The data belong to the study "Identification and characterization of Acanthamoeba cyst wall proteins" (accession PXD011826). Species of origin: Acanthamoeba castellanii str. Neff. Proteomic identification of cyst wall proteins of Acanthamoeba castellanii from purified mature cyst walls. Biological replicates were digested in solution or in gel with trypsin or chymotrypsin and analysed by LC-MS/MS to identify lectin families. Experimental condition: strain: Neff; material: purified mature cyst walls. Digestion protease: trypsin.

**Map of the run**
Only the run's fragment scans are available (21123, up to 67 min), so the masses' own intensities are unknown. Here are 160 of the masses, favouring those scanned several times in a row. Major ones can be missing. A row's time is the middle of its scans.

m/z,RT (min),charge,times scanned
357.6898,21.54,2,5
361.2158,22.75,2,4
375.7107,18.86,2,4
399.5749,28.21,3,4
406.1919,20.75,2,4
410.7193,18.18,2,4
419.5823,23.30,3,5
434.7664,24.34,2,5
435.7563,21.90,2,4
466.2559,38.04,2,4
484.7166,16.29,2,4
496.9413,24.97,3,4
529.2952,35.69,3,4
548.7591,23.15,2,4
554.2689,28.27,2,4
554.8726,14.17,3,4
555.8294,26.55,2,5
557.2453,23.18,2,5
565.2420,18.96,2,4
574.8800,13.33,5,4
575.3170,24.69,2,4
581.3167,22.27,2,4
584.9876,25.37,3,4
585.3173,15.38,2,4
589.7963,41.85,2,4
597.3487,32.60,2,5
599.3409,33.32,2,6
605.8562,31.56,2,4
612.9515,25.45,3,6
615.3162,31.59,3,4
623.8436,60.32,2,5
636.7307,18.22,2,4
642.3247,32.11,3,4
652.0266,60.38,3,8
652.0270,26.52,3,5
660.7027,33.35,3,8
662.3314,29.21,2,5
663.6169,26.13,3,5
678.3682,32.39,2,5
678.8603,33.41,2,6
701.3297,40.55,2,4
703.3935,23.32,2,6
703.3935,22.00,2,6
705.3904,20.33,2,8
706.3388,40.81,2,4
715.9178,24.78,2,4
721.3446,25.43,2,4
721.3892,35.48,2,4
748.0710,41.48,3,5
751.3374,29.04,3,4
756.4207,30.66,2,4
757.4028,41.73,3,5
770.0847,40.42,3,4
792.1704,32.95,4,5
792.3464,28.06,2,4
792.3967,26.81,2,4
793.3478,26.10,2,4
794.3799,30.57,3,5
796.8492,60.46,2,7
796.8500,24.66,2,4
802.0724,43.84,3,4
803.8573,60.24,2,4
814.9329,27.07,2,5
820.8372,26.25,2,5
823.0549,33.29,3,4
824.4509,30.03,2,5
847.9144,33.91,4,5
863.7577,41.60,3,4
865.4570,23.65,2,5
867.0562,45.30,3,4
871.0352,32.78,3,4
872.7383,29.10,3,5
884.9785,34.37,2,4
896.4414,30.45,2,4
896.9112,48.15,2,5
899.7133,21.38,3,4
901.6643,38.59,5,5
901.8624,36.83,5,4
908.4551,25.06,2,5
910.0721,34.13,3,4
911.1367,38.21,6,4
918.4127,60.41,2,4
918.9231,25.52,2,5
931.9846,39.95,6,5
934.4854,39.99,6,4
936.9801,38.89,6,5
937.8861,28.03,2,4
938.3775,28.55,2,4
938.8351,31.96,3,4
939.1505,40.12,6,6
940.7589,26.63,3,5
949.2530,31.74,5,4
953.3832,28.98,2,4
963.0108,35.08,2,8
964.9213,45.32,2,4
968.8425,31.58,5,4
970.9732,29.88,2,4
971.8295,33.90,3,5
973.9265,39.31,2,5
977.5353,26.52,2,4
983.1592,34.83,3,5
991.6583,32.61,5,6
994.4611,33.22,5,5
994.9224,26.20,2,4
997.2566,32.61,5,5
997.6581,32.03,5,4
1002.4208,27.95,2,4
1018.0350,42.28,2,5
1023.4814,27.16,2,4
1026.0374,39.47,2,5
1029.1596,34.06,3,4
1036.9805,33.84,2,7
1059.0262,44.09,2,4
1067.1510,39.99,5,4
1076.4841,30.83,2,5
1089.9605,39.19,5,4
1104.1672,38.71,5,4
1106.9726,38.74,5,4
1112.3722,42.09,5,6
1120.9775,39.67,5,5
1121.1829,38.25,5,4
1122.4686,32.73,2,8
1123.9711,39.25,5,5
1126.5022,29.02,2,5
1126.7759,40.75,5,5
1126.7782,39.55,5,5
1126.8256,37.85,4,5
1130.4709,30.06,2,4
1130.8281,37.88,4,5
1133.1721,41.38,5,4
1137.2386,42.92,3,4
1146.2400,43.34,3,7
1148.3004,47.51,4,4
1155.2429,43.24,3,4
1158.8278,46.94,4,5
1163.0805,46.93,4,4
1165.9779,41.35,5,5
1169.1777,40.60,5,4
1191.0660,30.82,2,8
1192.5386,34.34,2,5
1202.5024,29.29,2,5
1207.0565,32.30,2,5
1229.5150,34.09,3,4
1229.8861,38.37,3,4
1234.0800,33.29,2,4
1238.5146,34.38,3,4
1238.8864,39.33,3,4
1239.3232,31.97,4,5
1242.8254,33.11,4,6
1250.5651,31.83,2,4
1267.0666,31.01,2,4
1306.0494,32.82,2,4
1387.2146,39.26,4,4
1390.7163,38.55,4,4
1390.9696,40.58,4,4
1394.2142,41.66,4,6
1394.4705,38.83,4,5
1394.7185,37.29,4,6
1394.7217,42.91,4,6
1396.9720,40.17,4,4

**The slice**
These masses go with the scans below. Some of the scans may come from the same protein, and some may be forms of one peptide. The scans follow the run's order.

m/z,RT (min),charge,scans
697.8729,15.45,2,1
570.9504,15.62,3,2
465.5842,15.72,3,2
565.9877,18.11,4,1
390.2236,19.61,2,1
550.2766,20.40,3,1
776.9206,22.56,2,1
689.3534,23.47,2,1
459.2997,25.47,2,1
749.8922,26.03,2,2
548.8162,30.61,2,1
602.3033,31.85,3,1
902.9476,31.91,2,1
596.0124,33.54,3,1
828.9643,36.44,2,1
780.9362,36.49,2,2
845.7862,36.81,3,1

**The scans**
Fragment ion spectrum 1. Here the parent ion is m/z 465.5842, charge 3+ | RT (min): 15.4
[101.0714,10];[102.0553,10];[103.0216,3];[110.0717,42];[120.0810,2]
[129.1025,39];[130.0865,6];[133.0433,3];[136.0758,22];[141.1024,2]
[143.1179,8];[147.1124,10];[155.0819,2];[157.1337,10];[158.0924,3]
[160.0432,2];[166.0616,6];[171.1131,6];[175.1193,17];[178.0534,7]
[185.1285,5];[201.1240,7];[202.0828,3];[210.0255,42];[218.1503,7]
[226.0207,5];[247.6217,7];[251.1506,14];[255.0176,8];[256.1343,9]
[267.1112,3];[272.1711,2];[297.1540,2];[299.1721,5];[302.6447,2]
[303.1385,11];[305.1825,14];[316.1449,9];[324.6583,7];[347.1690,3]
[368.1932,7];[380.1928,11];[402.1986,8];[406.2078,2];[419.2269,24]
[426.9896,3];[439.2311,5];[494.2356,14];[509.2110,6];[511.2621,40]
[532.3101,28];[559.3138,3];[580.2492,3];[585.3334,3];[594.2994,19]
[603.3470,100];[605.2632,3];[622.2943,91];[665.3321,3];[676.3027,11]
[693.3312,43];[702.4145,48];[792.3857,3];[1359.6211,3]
Best hit: IHENQAVAINSAK
Confidence in the match: high, 99%
Alternatives: -
Source protein: Fimbrin (ACA1_095080, L8GJG4)
Explained peaks: 147.1124 is y1; 218.1503 is y2; 305.1825 is y3; 419.2269 is y4; 532.3101 is y5; 603.3470 is y6; 702.4145 is y7; 251.1506 is b2; 380.1928 is b3; 494.2356 is b4; 247.6217 is b4++; 622.2943 is b5; 693.3312 is b6; 347.1690 is b6++; 129.1025 is y1-H2O; 130.0865 is y1-NH3; 201.1240 is y2-NH3; 402.1986 is y4-NH3; 585.3334 is y6-H2O; 605.2632 is b5-NH3; 302.6447 is b5-H2O++; 303.1385 is b5-NH3++; 676.3027 is b6-NH3; 594.2994 is a5; 665.3321 is a6; 143.1179 is int AV-CO; 157.1337 is int AI-CO; 171.1131 is int AV; 185.1285 is int AI; 202.0828 is int NS; 267.1112 is int HE; 299.1721 is int QAV; 509.2110 is int HENQ; 101.0714 is immonium Q; 102.0553 is immonium E; 110.0717 is immonium H

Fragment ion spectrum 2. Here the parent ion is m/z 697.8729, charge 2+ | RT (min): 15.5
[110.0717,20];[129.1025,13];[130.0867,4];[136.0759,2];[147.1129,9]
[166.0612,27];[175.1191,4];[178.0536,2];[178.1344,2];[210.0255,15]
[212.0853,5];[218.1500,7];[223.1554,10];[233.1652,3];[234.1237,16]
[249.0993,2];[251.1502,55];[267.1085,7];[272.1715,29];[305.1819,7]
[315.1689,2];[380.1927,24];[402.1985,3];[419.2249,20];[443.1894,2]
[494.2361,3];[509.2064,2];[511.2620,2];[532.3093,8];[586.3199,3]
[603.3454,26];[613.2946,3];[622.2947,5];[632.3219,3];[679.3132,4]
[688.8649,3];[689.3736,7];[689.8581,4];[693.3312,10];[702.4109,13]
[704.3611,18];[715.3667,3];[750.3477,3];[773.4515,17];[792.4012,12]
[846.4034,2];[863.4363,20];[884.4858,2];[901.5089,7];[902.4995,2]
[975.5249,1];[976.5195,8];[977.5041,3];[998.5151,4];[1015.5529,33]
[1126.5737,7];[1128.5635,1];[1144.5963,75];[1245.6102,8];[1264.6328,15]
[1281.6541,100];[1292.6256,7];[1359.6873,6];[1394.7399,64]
Same neutral mass as scan 1, in a different charge state and at about the same time. The peaks in common include that scan's b6, y1, y2, y3, y4, y5, y6 and y7.
Best hit: IHENQAVAINSAK
Confidence in the match: high, 99%
Alternatives: -
Source protein: Fimbrin (ACA1_095080, L8GJG4)
Explained peaks: 147.1129 is y1; 218.1500 is y2; 305.1819 is y3; 419.2249 is y4; 532.3093 is y5; 603.3454 is y6; 702.4109 is y7; 773.4515 is y8; 901.5089 is y9; 1015.5529 is y10; 1144.5963 is y11; 1281.6541 is y12; 251.1502 is b2; 380.1927 is b3; 494.2361 is b4; 622.2947 is b5; 693.3312 is b6; 792.4012 is b7; 863.4363 is b8; 976.5195 is b9; 129.1025 is y1-H2O; 130.0867 is y1-NH3; 402.1985 is y4-NH3; 586.3199 is y6-NH3; 884.4858 is y9-NH3; 1264.6328 is y12-NH3; 632.3219 is y12-H2O++; 846.4034 is b8-NH3; 223.1554 is a2; 688.8649 is precursor-H2O++; 1394.7399 is precursor; 249.0993 is int HE-H2O; 267.1085 is int HE; 315.1689 is int INS; 443.1894 is int ENQA; 509.2064 is int HENQ; 110.0717 is immonium H

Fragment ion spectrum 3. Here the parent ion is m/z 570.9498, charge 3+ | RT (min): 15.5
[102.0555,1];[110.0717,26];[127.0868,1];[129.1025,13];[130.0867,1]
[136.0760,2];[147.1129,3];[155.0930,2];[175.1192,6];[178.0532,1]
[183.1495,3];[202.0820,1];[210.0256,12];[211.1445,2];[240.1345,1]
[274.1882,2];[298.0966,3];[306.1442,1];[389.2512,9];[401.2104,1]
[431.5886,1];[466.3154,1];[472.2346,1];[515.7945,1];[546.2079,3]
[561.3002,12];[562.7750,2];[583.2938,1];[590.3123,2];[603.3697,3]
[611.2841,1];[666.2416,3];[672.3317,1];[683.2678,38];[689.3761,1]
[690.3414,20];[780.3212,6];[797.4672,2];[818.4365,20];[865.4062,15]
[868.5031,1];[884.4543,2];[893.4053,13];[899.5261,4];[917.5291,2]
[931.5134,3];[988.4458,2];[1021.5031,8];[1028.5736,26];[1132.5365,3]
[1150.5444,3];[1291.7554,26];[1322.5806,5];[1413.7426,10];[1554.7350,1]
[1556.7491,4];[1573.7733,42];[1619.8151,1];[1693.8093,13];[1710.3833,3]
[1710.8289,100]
Best hit: HC(cam)NRDPLKEGDLTR
Confidence in the match: high, 99%
Alternatives: -
Source protein: Fimbrin (ACA1_095080, L8GJG4)
Explained peaks: 175.1192 is y1; 389.2512 is y3; 561.3002 is y5; 690.3414 is y6; 818.4365 is y7; 931.5134 is y8; 1028.5736 is y9; 1413.7426 is y12; 1573.7733 is y13; 298.0966 is b2; 683.2678 is b5; 780.3212 is b6; 893.4053 is b7; 1021.5031 is b8; 1150.5444 is b9; 1322.5806 is b11; 672.3317 is y6-H2O; 401.2104 is y7-NH3++; 1556.7491 is y13-NH3; 666.2416 is b5-NH3; 1132.5365 is b9-H2O; 865.4062 is a7; 1710.8289 is precursor; 183.1495 is int PL-CO; 211.1445 is int PL; 546.2079 is int C(cam)NRD; 102.0555 is immonium E; 110.0717 is immonium H

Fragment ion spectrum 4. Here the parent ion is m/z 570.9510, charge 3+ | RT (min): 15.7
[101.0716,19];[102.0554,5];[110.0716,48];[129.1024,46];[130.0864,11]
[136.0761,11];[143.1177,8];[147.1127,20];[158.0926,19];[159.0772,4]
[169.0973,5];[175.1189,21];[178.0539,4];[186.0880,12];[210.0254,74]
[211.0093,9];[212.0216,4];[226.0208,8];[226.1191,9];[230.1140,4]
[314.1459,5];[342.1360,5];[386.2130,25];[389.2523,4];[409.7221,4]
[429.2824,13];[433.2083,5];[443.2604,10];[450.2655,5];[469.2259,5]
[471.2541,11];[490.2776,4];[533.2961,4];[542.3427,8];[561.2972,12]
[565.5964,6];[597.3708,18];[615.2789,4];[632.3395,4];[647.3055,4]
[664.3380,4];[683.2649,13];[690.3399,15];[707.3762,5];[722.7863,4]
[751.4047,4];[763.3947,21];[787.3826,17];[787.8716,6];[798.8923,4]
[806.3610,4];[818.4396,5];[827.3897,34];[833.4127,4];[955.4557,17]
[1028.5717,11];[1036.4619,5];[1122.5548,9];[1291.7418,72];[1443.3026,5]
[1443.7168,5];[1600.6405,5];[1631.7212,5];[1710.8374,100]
Same precursor as scan 3 and at about the same time. The peaks in common include that scan's b5, y1, y3, y5, y6, y7 and y9.
Best hit: HC(cam)NRDPLKEGDLTR
Confidence in the match: high, 99%
Alternatives: -
Source protein: Fimbrin (ACA1_095080, L8GJG4)
Explained peaks: 175.1189 is y1; 389.2523 is y3; 561.2972 is y5; 690.3399 is y6; 818.4396 is y7; 409.7221 is y7++; 1028.5717 is y9; 707.3762 is y12++; 787.3826 is y13++; 683.2649 is b5; 342.1360 is b5++; 158.0926 is y1-NH3; 1710.8374 is precursor; 102.0554 is immonium E; 110.0716 is immonium H

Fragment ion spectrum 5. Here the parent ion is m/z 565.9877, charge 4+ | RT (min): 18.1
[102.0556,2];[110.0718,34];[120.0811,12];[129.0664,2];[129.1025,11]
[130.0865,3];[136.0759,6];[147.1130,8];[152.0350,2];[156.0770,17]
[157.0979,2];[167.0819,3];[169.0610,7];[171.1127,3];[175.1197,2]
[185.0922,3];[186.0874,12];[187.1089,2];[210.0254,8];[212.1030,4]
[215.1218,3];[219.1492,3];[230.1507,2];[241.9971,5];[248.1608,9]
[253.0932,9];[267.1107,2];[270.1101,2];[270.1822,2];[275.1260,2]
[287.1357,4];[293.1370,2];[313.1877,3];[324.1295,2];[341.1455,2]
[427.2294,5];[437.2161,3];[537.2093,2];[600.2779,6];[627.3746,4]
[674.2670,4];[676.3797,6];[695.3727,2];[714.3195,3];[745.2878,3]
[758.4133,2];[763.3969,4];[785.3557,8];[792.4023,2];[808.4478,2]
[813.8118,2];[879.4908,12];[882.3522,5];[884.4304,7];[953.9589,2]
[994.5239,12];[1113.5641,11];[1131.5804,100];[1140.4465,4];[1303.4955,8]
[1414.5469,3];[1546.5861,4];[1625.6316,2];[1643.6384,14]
Best hit: GQTPSFPNEYEEHAHDEHH
Confidence in the match: high, 99%
Alternatives: -
Source protein: Uncharacterized protein (ACA1_371630, L8H1Q1)
Explained peaks: 156.0770 is y1; 293.1370 is y2; 537.2093 is y4; 674.2670 is y5; 745.2878 is y6; 882.3522 is y7; 1140.4465 is y9; 1303.4955 is y10; 1546.5861 is y12; 1643.6384 is y13; 186.0874 is b2; 287.1357 is b3; 275.1260 is y2-H2O; 1414.5469 is y11-H2O; 1625.6316 is y13-H2O; 813.8118 is y13-NH3++; 169.0610 is b2-NH3; 270.1101 is b3-NH3; 600.2779 is b6-H2O; 324.1295 is int AHD; 341.1455 is int PNE; 102.0556 is immonium E; 110.0718 is immonium H; 120.0811 is immonium F; 136.0759 is immonium Y

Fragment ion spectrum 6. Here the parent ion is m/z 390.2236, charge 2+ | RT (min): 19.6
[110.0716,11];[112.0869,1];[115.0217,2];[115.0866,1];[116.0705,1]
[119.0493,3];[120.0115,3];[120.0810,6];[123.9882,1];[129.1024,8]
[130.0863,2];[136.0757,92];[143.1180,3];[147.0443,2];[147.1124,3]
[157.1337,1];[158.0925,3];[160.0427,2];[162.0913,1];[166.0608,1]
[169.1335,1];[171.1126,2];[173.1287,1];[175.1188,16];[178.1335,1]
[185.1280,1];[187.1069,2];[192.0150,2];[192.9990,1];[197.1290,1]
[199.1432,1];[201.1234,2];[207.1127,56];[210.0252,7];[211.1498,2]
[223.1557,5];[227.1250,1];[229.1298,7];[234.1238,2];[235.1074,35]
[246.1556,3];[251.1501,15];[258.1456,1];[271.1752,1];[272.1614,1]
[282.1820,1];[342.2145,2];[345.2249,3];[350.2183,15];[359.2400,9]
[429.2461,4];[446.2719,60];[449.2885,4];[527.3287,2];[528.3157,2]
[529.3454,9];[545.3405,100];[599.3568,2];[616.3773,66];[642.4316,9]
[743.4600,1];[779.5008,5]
Best hit: YAVSLAR
Confidence in the match: high, 99%
Alternatives: -
Source protein: Fimbrin (ACA1_095080, L8GJG4)
Explained peaks: 175.1188 is y1; 246.1556 is y2; 359.2400 is y3; 446.2719 is y4; 545.3405 is y5; 616.3773 is y6; 235.1074 is b2; 158.0925 is y1-NH3; 229.1298 is y2-NH3; 342.2145 is y3-NH3; 429.2461 is y4-NH3; 527.3287 is y5-H2O; 528.3157 is y5-NH3; 599.3568 is y6-NH3; 207.1127 is a2; 143.1180 is int AV-CO; 157.1337 is int LA-CO; 171.1126 is int AV; 173.1287 is int SL-CO; 185.1280 is int LA; 187.1069 is int VS; 201.1234 is int SL; 258.1456 is int AVS; 272.1614 is int SLA; 112.0869 is immonium R-NH3; 136.0757 is immonium Y

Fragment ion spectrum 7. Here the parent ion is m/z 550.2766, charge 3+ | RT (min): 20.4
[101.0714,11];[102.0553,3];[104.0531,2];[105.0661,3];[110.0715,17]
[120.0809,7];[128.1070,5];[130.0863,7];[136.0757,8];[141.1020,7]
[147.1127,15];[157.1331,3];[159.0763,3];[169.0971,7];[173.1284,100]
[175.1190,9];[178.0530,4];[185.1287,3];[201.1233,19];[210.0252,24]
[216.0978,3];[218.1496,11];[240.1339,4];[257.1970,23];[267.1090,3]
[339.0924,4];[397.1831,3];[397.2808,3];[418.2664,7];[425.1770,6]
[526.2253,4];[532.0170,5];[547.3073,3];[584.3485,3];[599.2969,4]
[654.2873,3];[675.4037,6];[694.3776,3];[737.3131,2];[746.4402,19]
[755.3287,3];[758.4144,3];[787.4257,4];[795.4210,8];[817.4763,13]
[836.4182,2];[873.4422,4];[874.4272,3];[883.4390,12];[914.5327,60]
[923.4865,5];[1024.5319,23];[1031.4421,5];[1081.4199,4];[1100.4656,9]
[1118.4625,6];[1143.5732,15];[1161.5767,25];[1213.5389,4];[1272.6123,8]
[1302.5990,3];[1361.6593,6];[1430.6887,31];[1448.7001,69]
Best hit: TVSAEHTQTFESLAK
Confidence in the match: high, 99%
Alternatives: -
Source protein: Uncharacterized protein (ACA1_371630, L8H1Q1)
Explained peaks: 147.1127 is y1; 218.1496 is y2; 418.2664 is y4; 547.3073 is y5; 694.3776 is y6; 795.4210 is y7; 923.4865 is y8; 1024.5319 is y9; 1161.5767 is y10; 1361.6593 is y12; 1448.7001 is y13; 201.1233 is b2; 130.0863 is y1-NH3; 1143.5732 is y10-H2O; 1272.6123 is y11-H2O; 1430.6887 is y13-H2O; 1213.5389 is b11-H2O; 173.1284 is a2; 157.1331 is int LA-CO; 159.0763 is int SA; 185.1287 is int LA; 267.1090 is int EH; 425.1770 is int SAEH; 101.0714 is immonium Q; 102.0553 is immonium E; 110.0715 is immonium H; 120.0809 is immonium F

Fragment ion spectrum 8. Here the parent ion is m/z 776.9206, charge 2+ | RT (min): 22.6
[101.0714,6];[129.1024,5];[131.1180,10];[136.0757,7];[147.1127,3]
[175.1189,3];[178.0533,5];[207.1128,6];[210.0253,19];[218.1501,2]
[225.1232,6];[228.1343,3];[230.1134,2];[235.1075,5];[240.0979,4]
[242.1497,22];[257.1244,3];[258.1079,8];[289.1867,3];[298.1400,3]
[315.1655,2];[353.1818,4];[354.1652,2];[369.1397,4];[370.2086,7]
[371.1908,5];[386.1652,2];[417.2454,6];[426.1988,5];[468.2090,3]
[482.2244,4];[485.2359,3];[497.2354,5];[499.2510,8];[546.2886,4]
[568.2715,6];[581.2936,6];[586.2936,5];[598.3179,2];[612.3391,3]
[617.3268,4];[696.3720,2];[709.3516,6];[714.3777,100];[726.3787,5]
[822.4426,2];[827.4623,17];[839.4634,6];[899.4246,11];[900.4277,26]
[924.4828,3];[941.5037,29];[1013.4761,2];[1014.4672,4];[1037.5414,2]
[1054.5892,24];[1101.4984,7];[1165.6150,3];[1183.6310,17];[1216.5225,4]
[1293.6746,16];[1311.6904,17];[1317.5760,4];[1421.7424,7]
Best hit: LQQELNIPAEQAAK
Confidence in the match: high, 99%
Alternatives: -
Source protein: Uncharacterized protein (ACA1_371630, L8H1Q1)
Explained peaks: 147.1127 is y1; 218.1501 is y2; 289.1867 is y3; 417.2454 is y4; 546.2886 is y5; 617.3268 is y6; 714.3777 is y7; 827.4623 is y8; 941.5037 is y9; 1054.5892 is y10; 1183.6310 is y11; 1311.6904 is y12; 242.1497 is b2; 370.2086 is b3; 499.2510 is b4; 612.3391 is b5; 726.3787 is b6; 839.4634 is b7; 129.1024 is y1-H2O; 696.3720 is y7-H2O; 924.4828 is y9-NH3; 1165.6150 is y11-H2O; 1293.6746 is y12-H2O; 1421.7424 is y13-H2O; 225.1232 is b2-NH3; 353.1818 is b3-NH3; 482.2244 is b4-NH3; 709.3516 is b6-NH3; 822.4426 is b7-NH3; 228.1343 is int LN; 230.1134 is int QE-CO; 240.0979 is int QE-H2O; 257.1244 is int QQ; 258.1079 is int QE; 298.1400 is int PAE; 371.1908 is int QEL; 386.1652 is int QQE; 426.1988 is int PAEQ; 485.2359 is int QELN; 497.2354 is int PAEQA; 568.2715 is int PAEQAA; 101.0714 is immonium Q

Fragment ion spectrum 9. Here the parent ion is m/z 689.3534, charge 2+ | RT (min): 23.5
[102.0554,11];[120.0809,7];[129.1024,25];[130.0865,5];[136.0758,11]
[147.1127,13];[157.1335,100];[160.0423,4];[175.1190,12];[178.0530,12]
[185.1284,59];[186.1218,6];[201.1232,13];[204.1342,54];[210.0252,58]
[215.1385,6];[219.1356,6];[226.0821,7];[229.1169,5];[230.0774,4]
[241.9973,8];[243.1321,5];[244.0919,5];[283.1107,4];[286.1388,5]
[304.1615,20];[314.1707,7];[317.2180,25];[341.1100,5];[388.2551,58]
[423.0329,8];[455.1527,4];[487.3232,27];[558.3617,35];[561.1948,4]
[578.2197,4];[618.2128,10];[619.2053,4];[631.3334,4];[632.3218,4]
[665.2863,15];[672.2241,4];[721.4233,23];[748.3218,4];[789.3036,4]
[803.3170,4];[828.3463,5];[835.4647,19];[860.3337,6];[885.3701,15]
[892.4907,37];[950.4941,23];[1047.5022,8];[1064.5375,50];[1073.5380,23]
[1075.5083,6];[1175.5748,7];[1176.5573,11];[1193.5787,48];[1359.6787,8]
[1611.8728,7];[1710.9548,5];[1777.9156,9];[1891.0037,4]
Best hit: ALENDNYAVALGK
Confidence in the match: high, 99%
Alternatives: -
Source protein: Fimbrin (ACA1_095080, L8GJG4)
Explained peaks: 147.1127 is y1; 204.1342 is y2; 317.2180 is y3; 388.2551 is y4; 487.3232 is y5; 558.3617 is y6; 721.4233 is y7; 835.4647 is y8; 950.4941 is y9; 1064.5375 is y10; 1193.5787 is y11; 185.1284 is b2; 314.1707 is b3; 129.1024 is y1-H2O; 130.0865 is y1-NH3; 186.1218 is y2-H2O; 1047.5022 is y10-NH3; 1175.5748 is y11-H2O; 1176.5573 is y11-NH3; 803.3170 is b7-NH3; 157.1335 is a2; 215.1385 is int LE-CO; 226.0821 is int EN-H2O; 230.0774 is int ND; 243.1321 is int LE; 244.0919 is int EN; 102.0554 is immonium E; 136.0758 is immonium Y

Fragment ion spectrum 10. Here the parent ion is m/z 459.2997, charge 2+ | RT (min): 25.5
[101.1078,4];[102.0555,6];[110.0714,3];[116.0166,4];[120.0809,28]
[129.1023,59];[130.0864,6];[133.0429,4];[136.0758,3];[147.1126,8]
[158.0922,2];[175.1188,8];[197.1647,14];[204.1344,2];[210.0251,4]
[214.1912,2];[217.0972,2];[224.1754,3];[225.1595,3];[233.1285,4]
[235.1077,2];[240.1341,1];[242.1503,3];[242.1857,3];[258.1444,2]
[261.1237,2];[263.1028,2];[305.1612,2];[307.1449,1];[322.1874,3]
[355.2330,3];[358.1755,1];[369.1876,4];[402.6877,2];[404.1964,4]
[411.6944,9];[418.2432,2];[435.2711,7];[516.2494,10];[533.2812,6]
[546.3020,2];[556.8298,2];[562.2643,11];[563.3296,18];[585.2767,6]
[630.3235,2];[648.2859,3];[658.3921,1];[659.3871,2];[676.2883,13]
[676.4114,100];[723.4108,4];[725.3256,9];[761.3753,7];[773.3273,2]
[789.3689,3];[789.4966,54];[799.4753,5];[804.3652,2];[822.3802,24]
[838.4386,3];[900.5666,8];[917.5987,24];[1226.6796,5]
Best hit: KLIQLFR
Confidence in the match: high, 99%
Alternatives: -
Source protein: Protein kinase domain-containing protein (ACA1_228630, L8H8R5)
Explained peaks: 175.1188 is y1; 322.1874 is y2; 435.2711 is y3; 563.3296 is y4; 676.4114 is y5; 789.4966 is y6; 242.1857 is b2; 158.0922 is y1-NH3; 305.1612 is y2-NH3; 418.2432 is y3-NH3; 546.3020 is y4-NH3; 659.3871 is y5-NH3; 224.1754 is b2-H2O; 225.1595 is b2-NH3; 101.1078 is a1; 214.1912 is a2; 917.5987 is precursor; 242.1503 is int IQ; 355.2330 is int LIQ; 120.0809 is immonium F

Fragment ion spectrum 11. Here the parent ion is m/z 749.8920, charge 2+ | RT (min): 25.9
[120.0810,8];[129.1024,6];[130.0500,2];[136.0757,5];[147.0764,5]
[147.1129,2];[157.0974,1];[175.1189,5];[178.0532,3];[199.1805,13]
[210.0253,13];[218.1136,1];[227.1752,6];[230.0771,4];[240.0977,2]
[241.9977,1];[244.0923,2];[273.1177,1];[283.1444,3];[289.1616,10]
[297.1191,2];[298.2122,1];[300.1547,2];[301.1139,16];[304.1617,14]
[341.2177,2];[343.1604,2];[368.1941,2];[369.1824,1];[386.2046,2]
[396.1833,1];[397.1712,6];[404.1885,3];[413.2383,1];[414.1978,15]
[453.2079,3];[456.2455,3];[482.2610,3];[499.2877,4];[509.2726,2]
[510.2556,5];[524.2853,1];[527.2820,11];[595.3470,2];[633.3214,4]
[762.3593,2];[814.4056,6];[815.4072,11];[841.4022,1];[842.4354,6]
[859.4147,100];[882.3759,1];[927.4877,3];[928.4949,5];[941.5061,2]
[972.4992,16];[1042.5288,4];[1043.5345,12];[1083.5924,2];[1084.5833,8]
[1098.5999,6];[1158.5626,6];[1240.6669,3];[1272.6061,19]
Best hit: LINDAIPETIDER
Confidence in the match: high, 99%
Alternatives: -
Source protein: Fimbrin (ACA1_095080, L8GJG4)
Explained peaks: 175.1189 is y1; 304.1617 is y2; 633.3214 is y5; 762.3593 is y6; 859.4147 is y7; 972.4992 is y8; 1043.5345 is y9; 1158.5626 is y10; 1272.6061 is y11; 227.1752 is b2; 341.2177 is b3; 456.2455 is b4; 527.2820 is b5; 841.4022 is y7-H2O; 509.2726 is b5-H2O; 510.2556 is b5-NH3; 199.1805 is a2; 499.2877 is a5; 230.0771 is int ND; 300.1547 is int DAI; 301.1139 is int NDA; 343.1604 is int IND; 414.1978 is int INDA

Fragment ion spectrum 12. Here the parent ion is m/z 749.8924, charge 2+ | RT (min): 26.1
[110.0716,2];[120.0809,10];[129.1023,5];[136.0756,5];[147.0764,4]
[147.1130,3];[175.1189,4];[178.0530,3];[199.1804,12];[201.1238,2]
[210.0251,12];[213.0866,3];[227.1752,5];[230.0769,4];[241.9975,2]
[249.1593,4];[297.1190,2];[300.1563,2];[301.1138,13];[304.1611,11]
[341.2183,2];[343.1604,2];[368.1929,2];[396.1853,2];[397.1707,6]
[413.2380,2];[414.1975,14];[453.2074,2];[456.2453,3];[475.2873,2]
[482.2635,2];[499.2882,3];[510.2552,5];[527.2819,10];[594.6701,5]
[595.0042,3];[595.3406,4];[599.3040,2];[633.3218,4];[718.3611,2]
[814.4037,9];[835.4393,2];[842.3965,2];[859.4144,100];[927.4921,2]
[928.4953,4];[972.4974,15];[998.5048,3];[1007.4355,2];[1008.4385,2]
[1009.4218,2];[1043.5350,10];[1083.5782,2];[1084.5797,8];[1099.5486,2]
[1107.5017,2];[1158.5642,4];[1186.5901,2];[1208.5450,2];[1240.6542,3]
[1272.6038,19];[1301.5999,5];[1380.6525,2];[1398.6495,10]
The same precursor as scan 11 and at about the same time. The peaks in common include scan 11's y1, y2, y5, y7, y8, y9, y10 and y11.
Best hit: LINDAIPETIDER
Confidence in the match: high, 99%
Alternatives: -
Source protein: Fimbrin (ACA1_095080, L8GJG4)
Explained peaks: 175.1189 is y1; 304.1611 is y2; 633.3218 is y5; 859.4144 is y7; 972.4974 is y8; 1043.5350 is y9; 1158.5642 is y10; 1272.6038 is y11; 227.1752 is b2; 341.2183 is b3; 456.2453 is b4; 527.2819 is b5; 510.2552 is b5-NH3; 199.1804 is a2; 499.2882 is a5; 230.0769 is int ND; 300.1563 is int DAI; 301.1138 is int NDA; 343.1604 is int IND; 414.1975 is int INDA

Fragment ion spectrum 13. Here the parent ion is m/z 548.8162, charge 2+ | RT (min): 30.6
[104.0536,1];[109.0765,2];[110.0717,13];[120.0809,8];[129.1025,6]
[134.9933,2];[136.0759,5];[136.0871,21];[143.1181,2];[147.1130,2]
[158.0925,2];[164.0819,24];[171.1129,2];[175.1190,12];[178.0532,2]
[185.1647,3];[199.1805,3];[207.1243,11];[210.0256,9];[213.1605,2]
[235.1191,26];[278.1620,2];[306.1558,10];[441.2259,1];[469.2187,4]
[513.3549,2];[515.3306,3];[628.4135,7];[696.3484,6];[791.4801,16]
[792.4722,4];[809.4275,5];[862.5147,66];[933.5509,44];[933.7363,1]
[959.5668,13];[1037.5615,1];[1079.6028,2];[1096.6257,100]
Best hit: HPNYLLALR
Confidence in the match: medium, 65%
Alternatives: -
Source protein: Protein kinase domain containing protein (ACA1_370330, L8GZ58), if the peptide is right
Explained peaks: 175.1190 is y1; 862.5147 is y7; 959.5668 is y8; 235.1191 is b2; 809.4275 is b7; 158.0925 is y1-NH3; 207.1243 is a2; 1096.6257 is precursor; 110.0717 is immonium H; 136.0759 is immonium Y

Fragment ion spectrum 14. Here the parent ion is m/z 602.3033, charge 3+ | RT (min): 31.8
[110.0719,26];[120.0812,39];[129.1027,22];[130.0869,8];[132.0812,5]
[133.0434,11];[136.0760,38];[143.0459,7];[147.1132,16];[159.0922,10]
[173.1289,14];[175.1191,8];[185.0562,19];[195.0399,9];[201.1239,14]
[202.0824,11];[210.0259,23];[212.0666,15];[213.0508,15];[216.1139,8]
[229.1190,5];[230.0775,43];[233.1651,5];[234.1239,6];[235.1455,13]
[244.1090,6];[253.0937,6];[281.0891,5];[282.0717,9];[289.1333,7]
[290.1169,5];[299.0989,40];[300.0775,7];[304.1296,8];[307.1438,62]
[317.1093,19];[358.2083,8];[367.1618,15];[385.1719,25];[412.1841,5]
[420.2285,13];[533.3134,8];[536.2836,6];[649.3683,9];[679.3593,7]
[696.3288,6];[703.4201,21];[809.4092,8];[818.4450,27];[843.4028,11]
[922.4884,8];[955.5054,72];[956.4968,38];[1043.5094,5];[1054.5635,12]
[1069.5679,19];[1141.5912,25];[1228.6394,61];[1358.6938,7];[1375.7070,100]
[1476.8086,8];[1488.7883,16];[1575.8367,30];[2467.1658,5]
Best hit: DNSLFSSVHDGLLIC(cam)K
Confidence in the match: high, 99%
Alternatives: -
Source protein: Fimbrin (ACA1_095080, L8GJG4)
Explained peaks: 147.1132 is y1; 307.1438 is y2; 420.2285 is y3; 533.3134 is y4; 703.4201 is y6; 818.4450 is y7; 955.5054 is y8; 1228.6394 is y11; 1375.7070 is y12; 1488.7883 is y13; 1575.8367 is y14; 230.0775 is b2; 317.1093 is b3; 129.1027 is y1-H2O; 130.0869 is y1-NH3; 289.1333 is y2-H2O; 290.1169 is y2-NH3; 212.0666 is b2-H2O; 213.0508 is b2-NH3; 299.0989 is b3-H2O; 412.1841 is b4-H2O; 202.0824 is a2; 173.1289 is int SL-CO; 201.1239 is int SL; 253.0937 is int HD; 110.0719 is immonium H; 120.0812 is immonium F; 133.0434 is immonium C(cam)

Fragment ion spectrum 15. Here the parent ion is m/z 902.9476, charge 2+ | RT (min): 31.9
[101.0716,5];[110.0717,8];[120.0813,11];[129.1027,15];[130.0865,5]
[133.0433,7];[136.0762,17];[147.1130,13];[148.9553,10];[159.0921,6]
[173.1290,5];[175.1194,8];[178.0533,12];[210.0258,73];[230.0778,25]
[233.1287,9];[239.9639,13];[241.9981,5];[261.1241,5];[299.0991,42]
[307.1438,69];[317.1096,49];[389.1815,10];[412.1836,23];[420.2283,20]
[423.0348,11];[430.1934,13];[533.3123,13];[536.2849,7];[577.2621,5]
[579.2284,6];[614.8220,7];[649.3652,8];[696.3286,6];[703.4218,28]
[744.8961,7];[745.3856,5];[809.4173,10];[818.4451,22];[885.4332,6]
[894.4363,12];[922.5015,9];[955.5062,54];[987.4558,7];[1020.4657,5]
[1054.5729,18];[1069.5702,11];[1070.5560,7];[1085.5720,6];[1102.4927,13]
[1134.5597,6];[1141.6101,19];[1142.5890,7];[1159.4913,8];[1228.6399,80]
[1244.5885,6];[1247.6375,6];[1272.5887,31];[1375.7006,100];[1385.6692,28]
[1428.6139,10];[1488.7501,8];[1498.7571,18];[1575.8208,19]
The same neutral mass as scan 14, at another charge and at about the same time. The peaks in common include scan 14's y3, y4, y6, y7, y8, y11, y12 and y14.
Best hit: DNSLFSSVHDGLLIC(cam)K
Confidence in the match: high, 99%
Alternatives: -
Source protein: Fimbrin (ACA1_095080, L8GJG4)
Explained peaks: 147.1130 is y1; 307.1438 is y2; 420.2283 is y3; 533.3123 is y4; 703.4218 is y6; 818.4451 is y7; 955.5062 is y8; 1054.5729 is y9; 1141.6101 is y10; 1228.6399 is y11; 614.8220 is y11++; 1375.7006 is y12; 744.8961 is y13++; 1575.8208 is y14; 230.0778 is b2; 317.1096 is b3; 430.1934 is b4; 577.2621 is b5; 987.4558 is b9; 1272.5887 is b12; 1385.6692 is b13; 1498.7571 is b14; 129.1027 is y1-H2O; 130.0865 is y1-NH3; 299.0991 is b3-H2O; 412.1836 is b4-H2O; 1244.5885 is a12; 894.4363 is precursor-NH3++; 110.0717 is immonium H; 120.0813 is immonium F; 133.0433 is immonium C(cam)

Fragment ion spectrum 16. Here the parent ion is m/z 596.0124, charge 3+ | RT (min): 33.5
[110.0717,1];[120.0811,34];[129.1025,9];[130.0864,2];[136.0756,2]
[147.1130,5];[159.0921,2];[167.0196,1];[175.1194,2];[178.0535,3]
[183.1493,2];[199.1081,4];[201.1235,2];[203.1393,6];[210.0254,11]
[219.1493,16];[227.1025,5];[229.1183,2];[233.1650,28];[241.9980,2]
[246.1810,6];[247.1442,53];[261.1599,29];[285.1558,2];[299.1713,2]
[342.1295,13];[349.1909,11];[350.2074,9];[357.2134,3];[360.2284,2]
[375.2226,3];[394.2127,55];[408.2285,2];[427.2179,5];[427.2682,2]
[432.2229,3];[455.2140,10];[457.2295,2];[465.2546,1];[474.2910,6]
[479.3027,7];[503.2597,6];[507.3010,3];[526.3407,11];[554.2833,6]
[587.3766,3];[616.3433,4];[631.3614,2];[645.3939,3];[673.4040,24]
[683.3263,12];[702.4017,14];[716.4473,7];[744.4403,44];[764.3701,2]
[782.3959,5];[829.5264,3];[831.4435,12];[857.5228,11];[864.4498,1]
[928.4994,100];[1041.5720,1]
Best hit: KIGGAVFALPEDIVEVK at M+1
Confidence in the match: high, 99%
Alternatives: -
Source protein: Fimbrin (ACA1_095080, L8GJG4)
Explained peaks: 147.1130 is y1; 246.1810 is y2; 375.2226 is y3; 474.2910 is y4; 587.3766 is y5; 702.4017 is y6; 831.4435 is y7; 928.4994 is y8; 1041.5720 is y9; 427.2682 is b5; 526.3407 is b6; 673.4040 is b7; 744.4403 is b8; 857.5228 is b9; 129.1025 is y1-H2O; 130.0864 is y1-NH3; 357.2134 is y3-H2O; 716.4473 is a8; 829.5264 is a9; 199.1081 is int PE-CO; 201.1235 is int DI-CO; 219.1493 is int VF-CO; 227.1025 is int PE; 229.1183 is int DI; 247.1442 is int VF; 285.1558 is int GGAV; 299.1713 is int IGGA; 342.1295 is int PED; 455.2140 is int LPED; 457.2295 is int EDIV; 554.2833 is int PEDIV; 683.3263 is int PEDIVE; 120.0811 is immonium F

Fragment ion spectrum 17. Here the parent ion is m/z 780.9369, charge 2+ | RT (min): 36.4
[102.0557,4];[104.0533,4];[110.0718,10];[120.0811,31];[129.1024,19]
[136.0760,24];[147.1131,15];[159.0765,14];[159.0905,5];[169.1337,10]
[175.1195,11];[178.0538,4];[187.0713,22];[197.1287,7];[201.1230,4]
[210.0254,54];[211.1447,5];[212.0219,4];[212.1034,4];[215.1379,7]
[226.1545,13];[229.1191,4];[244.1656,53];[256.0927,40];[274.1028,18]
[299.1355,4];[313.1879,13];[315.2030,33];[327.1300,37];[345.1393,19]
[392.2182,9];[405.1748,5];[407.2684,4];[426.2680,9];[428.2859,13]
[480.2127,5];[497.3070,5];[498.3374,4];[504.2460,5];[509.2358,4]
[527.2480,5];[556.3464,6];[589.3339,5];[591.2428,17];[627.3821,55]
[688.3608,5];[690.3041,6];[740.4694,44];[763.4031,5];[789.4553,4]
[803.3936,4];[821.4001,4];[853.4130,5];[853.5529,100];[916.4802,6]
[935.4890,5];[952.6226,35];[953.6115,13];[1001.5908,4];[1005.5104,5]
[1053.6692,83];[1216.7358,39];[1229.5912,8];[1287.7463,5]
Best hit: DASAYTVLLAQIAPK
Confidence in the match: high, 99%
Alternatives: -
Source protein: Fimbrin (ACA1_095080, L8GJG4)
Explained peaks: 147.1131 is y1; 244.1656 is y2; 315.2030 is y3; 428.2859 is y4; 556.3464 is y5; 627.3821 is y6; 740.4694 is y7; 853.5529 is y8; 952.6226 is y9; 1053.6692 is y10; 1216.7358 is y11; 187.0713 is b2; 274.1028 is b3; 345.1393 is b4; 821.4001 is b8; 1005.5104 is b10; 129.1024 is y1-H2O; 226.1545 is y2-H2O; 256.0927 is b3-H2O; 327.1300 is b4-H2O; 591.2428 is b6-H2O; 690.3041 is b7-H2O; 803.3936 is b8-H2O; 916.4802 is b9-H2O; 159.0765 is a2; 201.1230 is int TV; 313.1879 is int LAQ; 426.2680 is int LLAQ; 136.0760 is immonium Y

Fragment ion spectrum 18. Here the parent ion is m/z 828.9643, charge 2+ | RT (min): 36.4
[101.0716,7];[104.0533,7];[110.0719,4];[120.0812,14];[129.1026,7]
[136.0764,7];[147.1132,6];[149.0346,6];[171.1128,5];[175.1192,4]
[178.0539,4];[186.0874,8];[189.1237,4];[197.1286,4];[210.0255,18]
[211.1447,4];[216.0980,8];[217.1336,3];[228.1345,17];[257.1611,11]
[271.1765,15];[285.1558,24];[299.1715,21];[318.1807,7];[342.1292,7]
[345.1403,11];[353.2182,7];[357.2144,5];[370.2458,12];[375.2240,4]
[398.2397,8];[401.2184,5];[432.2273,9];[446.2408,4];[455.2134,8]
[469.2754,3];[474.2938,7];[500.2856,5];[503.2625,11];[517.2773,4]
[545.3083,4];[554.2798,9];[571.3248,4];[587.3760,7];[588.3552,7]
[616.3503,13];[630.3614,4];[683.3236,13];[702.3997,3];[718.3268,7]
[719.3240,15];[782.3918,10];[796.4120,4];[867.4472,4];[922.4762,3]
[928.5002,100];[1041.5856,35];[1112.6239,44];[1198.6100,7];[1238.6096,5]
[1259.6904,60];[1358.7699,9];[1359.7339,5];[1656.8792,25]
Best hit: IGGAVFALPEDIVEVK
Confidence in the match: high, 99%
Alternatives: -
Source protein: Fimbrin (ACA1_095080, L8GJG4)
Explained peaks: 147.1132 is y1; 375.2240 is y3; 474.2938 is y4; 587.3760 is y5; 702.3997 is y6; 928.5002 is y8; 1041.5856 is y9; 1112.6239 is y10; 1259.6904 is y11; 1358.7699 is y12; 171.1128 is b2; 228.1345 is b3; 299.1715 is b4; 398.2397 is b5; 545.3083 is b6; 616.3503 is b7; 129.1026 is y1-H2O; 357.2144 is y3-H2O; 271.1765 is a4; 370.2458 is a5; 588.3552 is a7; 186.0874 is int GGA; 211.1447 is int LP; 285.1558 is int GGAV; 318.1807 is int AVF; 342.1292 is int PED; 455.2134 is int LPED; 554.2798 is int PEDIV; 683.3236 is int PEDIVE; 120.0812 is immonium F

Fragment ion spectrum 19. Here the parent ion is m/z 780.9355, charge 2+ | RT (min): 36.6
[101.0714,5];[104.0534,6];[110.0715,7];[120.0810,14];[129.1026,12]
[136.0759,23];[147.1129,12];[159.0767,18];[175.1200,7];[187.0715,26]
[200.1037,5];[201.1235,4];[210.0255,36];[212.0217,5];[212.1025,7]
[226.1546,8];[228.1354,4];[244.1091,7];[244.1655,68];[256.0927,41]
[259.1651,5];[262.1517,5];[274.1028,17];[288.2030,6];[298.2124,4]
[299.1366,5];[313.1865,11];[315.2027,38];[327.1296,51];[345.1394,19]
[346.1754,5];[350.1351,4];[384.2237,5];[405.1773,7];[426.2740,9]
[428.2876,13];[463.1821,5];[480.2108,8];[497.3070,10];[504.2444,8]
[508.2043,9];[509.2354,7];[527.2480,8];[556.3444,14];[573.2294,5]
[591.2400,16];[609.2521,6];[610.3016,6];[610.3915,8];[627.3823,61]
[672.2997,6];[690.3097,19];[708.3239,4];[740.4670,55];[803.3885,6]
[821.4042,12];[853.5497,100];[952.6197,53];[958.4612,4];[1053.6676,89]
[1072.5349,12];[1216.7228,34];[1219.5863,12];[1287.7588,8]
The same precursor as scan 17 and at about the same time. Recurring here: that scan's y4, y5, y6, y7, y8, y9, y10 and y11.
Best hit: DASAYTVLLAQIAPK
Confidence in the match: high, 99%
Alternatives: -
Source protein: Fimbrin (ACA1_095080, L8GJG4)
Explained peaks: 147.1129 is y1; 244.1655 is y2; 315.2027 is y3; 428.2876 is y4; 556.3444 is y5; 627.3823 is y6; 740.4670 is y7; 853.5497 is y8; 952.6197 is y9; 1053.6676 is y10; 1216.7228 is y11; 1287.7588 is y12; 187.0715 is b2; 274.1028 is b3; 345.1394 is b4; 508.2043 is b5; 609.2521 is b6; 708.3239 is b7; 821.4042 is b8; 129.1026 is y1-H2O; 226.1546 is y2-H2O; 256.0927 is b3-H2O; 327.1296 is b4-H2O; 591.2400 is b6-H2O; 690.3097 is b7-H2O; 803.3885 is b8-H2O; 159.0767 is a2; 480.2108 is a5; 200.1037 is int AQ; 201.1235 is int TV; 298.2124 is int LLA; 313.1865 is int LAQ; 384.2237 is int AQIA; 426.2740 is int LLAQ; 101.0714 is immonium Q; 136.0759 is immonium Y

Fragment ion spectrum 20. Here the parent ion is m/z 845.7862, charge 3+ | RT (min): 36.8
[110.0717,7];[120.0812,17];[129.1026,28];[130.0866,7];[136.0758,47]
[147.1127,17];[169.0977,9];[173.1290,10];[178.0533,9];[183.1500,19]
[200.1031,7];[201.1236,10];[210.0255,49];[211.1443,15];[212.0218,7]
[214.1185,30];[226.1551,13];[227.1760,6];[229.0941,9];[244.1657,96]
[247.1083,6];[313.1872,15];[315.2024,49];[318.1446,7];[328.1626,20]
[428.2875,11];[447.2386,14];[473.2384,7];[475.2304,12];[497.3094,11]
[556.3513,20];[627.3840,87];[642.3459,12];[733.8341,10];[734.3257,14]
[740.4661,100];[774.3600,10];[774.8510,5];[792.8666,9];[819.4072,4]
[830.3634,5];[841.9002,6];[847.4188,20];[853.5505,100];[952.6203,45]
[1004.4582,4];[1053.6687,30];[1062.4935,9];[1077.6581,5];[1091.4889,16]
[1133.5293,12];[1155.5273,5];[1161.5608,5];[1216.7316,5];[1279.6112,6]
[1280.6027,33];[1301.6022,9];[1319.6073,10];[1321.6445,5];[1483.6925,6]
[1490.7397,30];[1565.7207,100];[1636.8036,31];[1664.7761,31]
Against scan 17, this peptide measures about 974.48 Da heavier. The peaks in common include scan 17's y4, y5, y6, y7, y8, y9, y10 and y11. Moved by the same mass: scan 17's b2 to 1161.5608 (b11 here).
Best hit: VNNFSGDIKDASAYTVLLAQIAPK
Confidence in the match: high, 99%
Alternatives: -
Source protein: Fimbrin (ACA1_095080, L8GJG4)
Explained peaks: 147.1127 is y1; 244.1657 is y2; 315.2024 is y3; 428.2875 is y4; 556.3513 is y5; 627.3840 is y6; 740.4661 is y7; 853.5505 is y8; 952.6203 is y9; 1053.6687 is y10; 1216.7316 is y11; 214.1185 is b2; 328.1626 is b3; 475.2304 is b4; 1161.5608 is b11; 841.9002 is b16++; 129.1026 is y1-H2O; 130.0866 is y1-NH3; 226.1551 is y2-H2O; 830.3634 is b8-NH3; 1301.6022 is b13-H2O; 1565.7207 is b15-H2O; 447.2386 is a4; 169.0977 is int AP; 173.1290 is int TV-CO; 200.1031 is int AQ; 201.1236 is int TV; 227.1760 is int LL; 229.0941 is int NN; 313.1872 is int LAQ; 120.0812 is immonium F; 136.0758 is immonium Y

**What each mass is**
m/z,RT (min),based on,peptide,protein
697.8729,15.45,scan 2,IHENQAVAINSAK,Fimbrin (L8GJG4)
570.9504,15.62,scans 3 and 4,HC(cam)NRDPLKEGDLTR,Fimbrin (L8GJG4)
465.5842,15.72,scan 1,IHENQAVAINSAK,Fimbrin (L8GJG4)
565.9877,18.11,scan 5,GQTPSFPNEYEEHAHDEHH,Uncharacterized protein (L8H1Q1)
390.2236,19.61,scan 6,YAVSLAR,Fimbrin (L8GJG4)
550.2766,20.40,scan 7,TVSAEHTQTFESLAK,Uncharacterized protein (L8H1Q1)
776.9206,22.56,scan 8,LQQELNIPAEQAAK,Uncharacterized protein (L8H1Q1)
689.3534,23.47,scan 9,ALENDNYAVALGK,Fimbrin (L8GJG4)
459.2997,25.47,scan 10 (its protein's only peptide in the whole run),KLIQLFR,Protein kinase domain-containing protein (L8H8R5) (rests on one peptide)
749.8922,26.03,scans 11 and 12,LINDAIPETIDER,Fimbrin (L8GJG4)
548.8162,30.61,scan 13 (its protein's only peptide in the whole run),HPNYLLALR (uncertain),"Protein kinase domain containing protein (L8GZ58), if the peptide is right (rests on one peptide)"
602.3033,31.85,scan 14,DNSLFSSVHDGLLIC(cam)K,Fimbrin (L8GJG4)
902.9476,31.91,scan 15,DNSLFSSVHDGLLIC(cam)K,Fimbrin (L8GJG4)
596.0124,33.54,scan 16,KIGGAVFALPEDIVEVK at M+1,Fimbrin (L8GJG4)
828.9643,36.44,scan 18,IGGAVFALPEDIVEVK,Fimbrin (L8GJG4)
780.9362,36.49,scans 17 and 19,DASAYTVLLAQIAPK,Fimbrin (L8GJG4)
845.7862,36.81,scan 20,VNNFSGDIKDASAYTVLLAQIAPK,Fimbrin (L8GJG4)

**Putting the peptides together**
- Scans 1, 2, 3, 4, 6, 9, 11, 12, 14, 15, 16, 17, 18, 19 and 20: 10 peptides of Fimbrin (ACA1_095080, L8GJG4). These scans cover residues 50-78, 91-103, 188-225, 343-355 and 470-493 of its 514 residues.
- Scans 5, 7 and 8: 3 peptides of Uncharacterized protein (ACA1_371630, L8H1Q1). These scans cover residues 92-105, 165-179 and 201-219 of its 219 residues.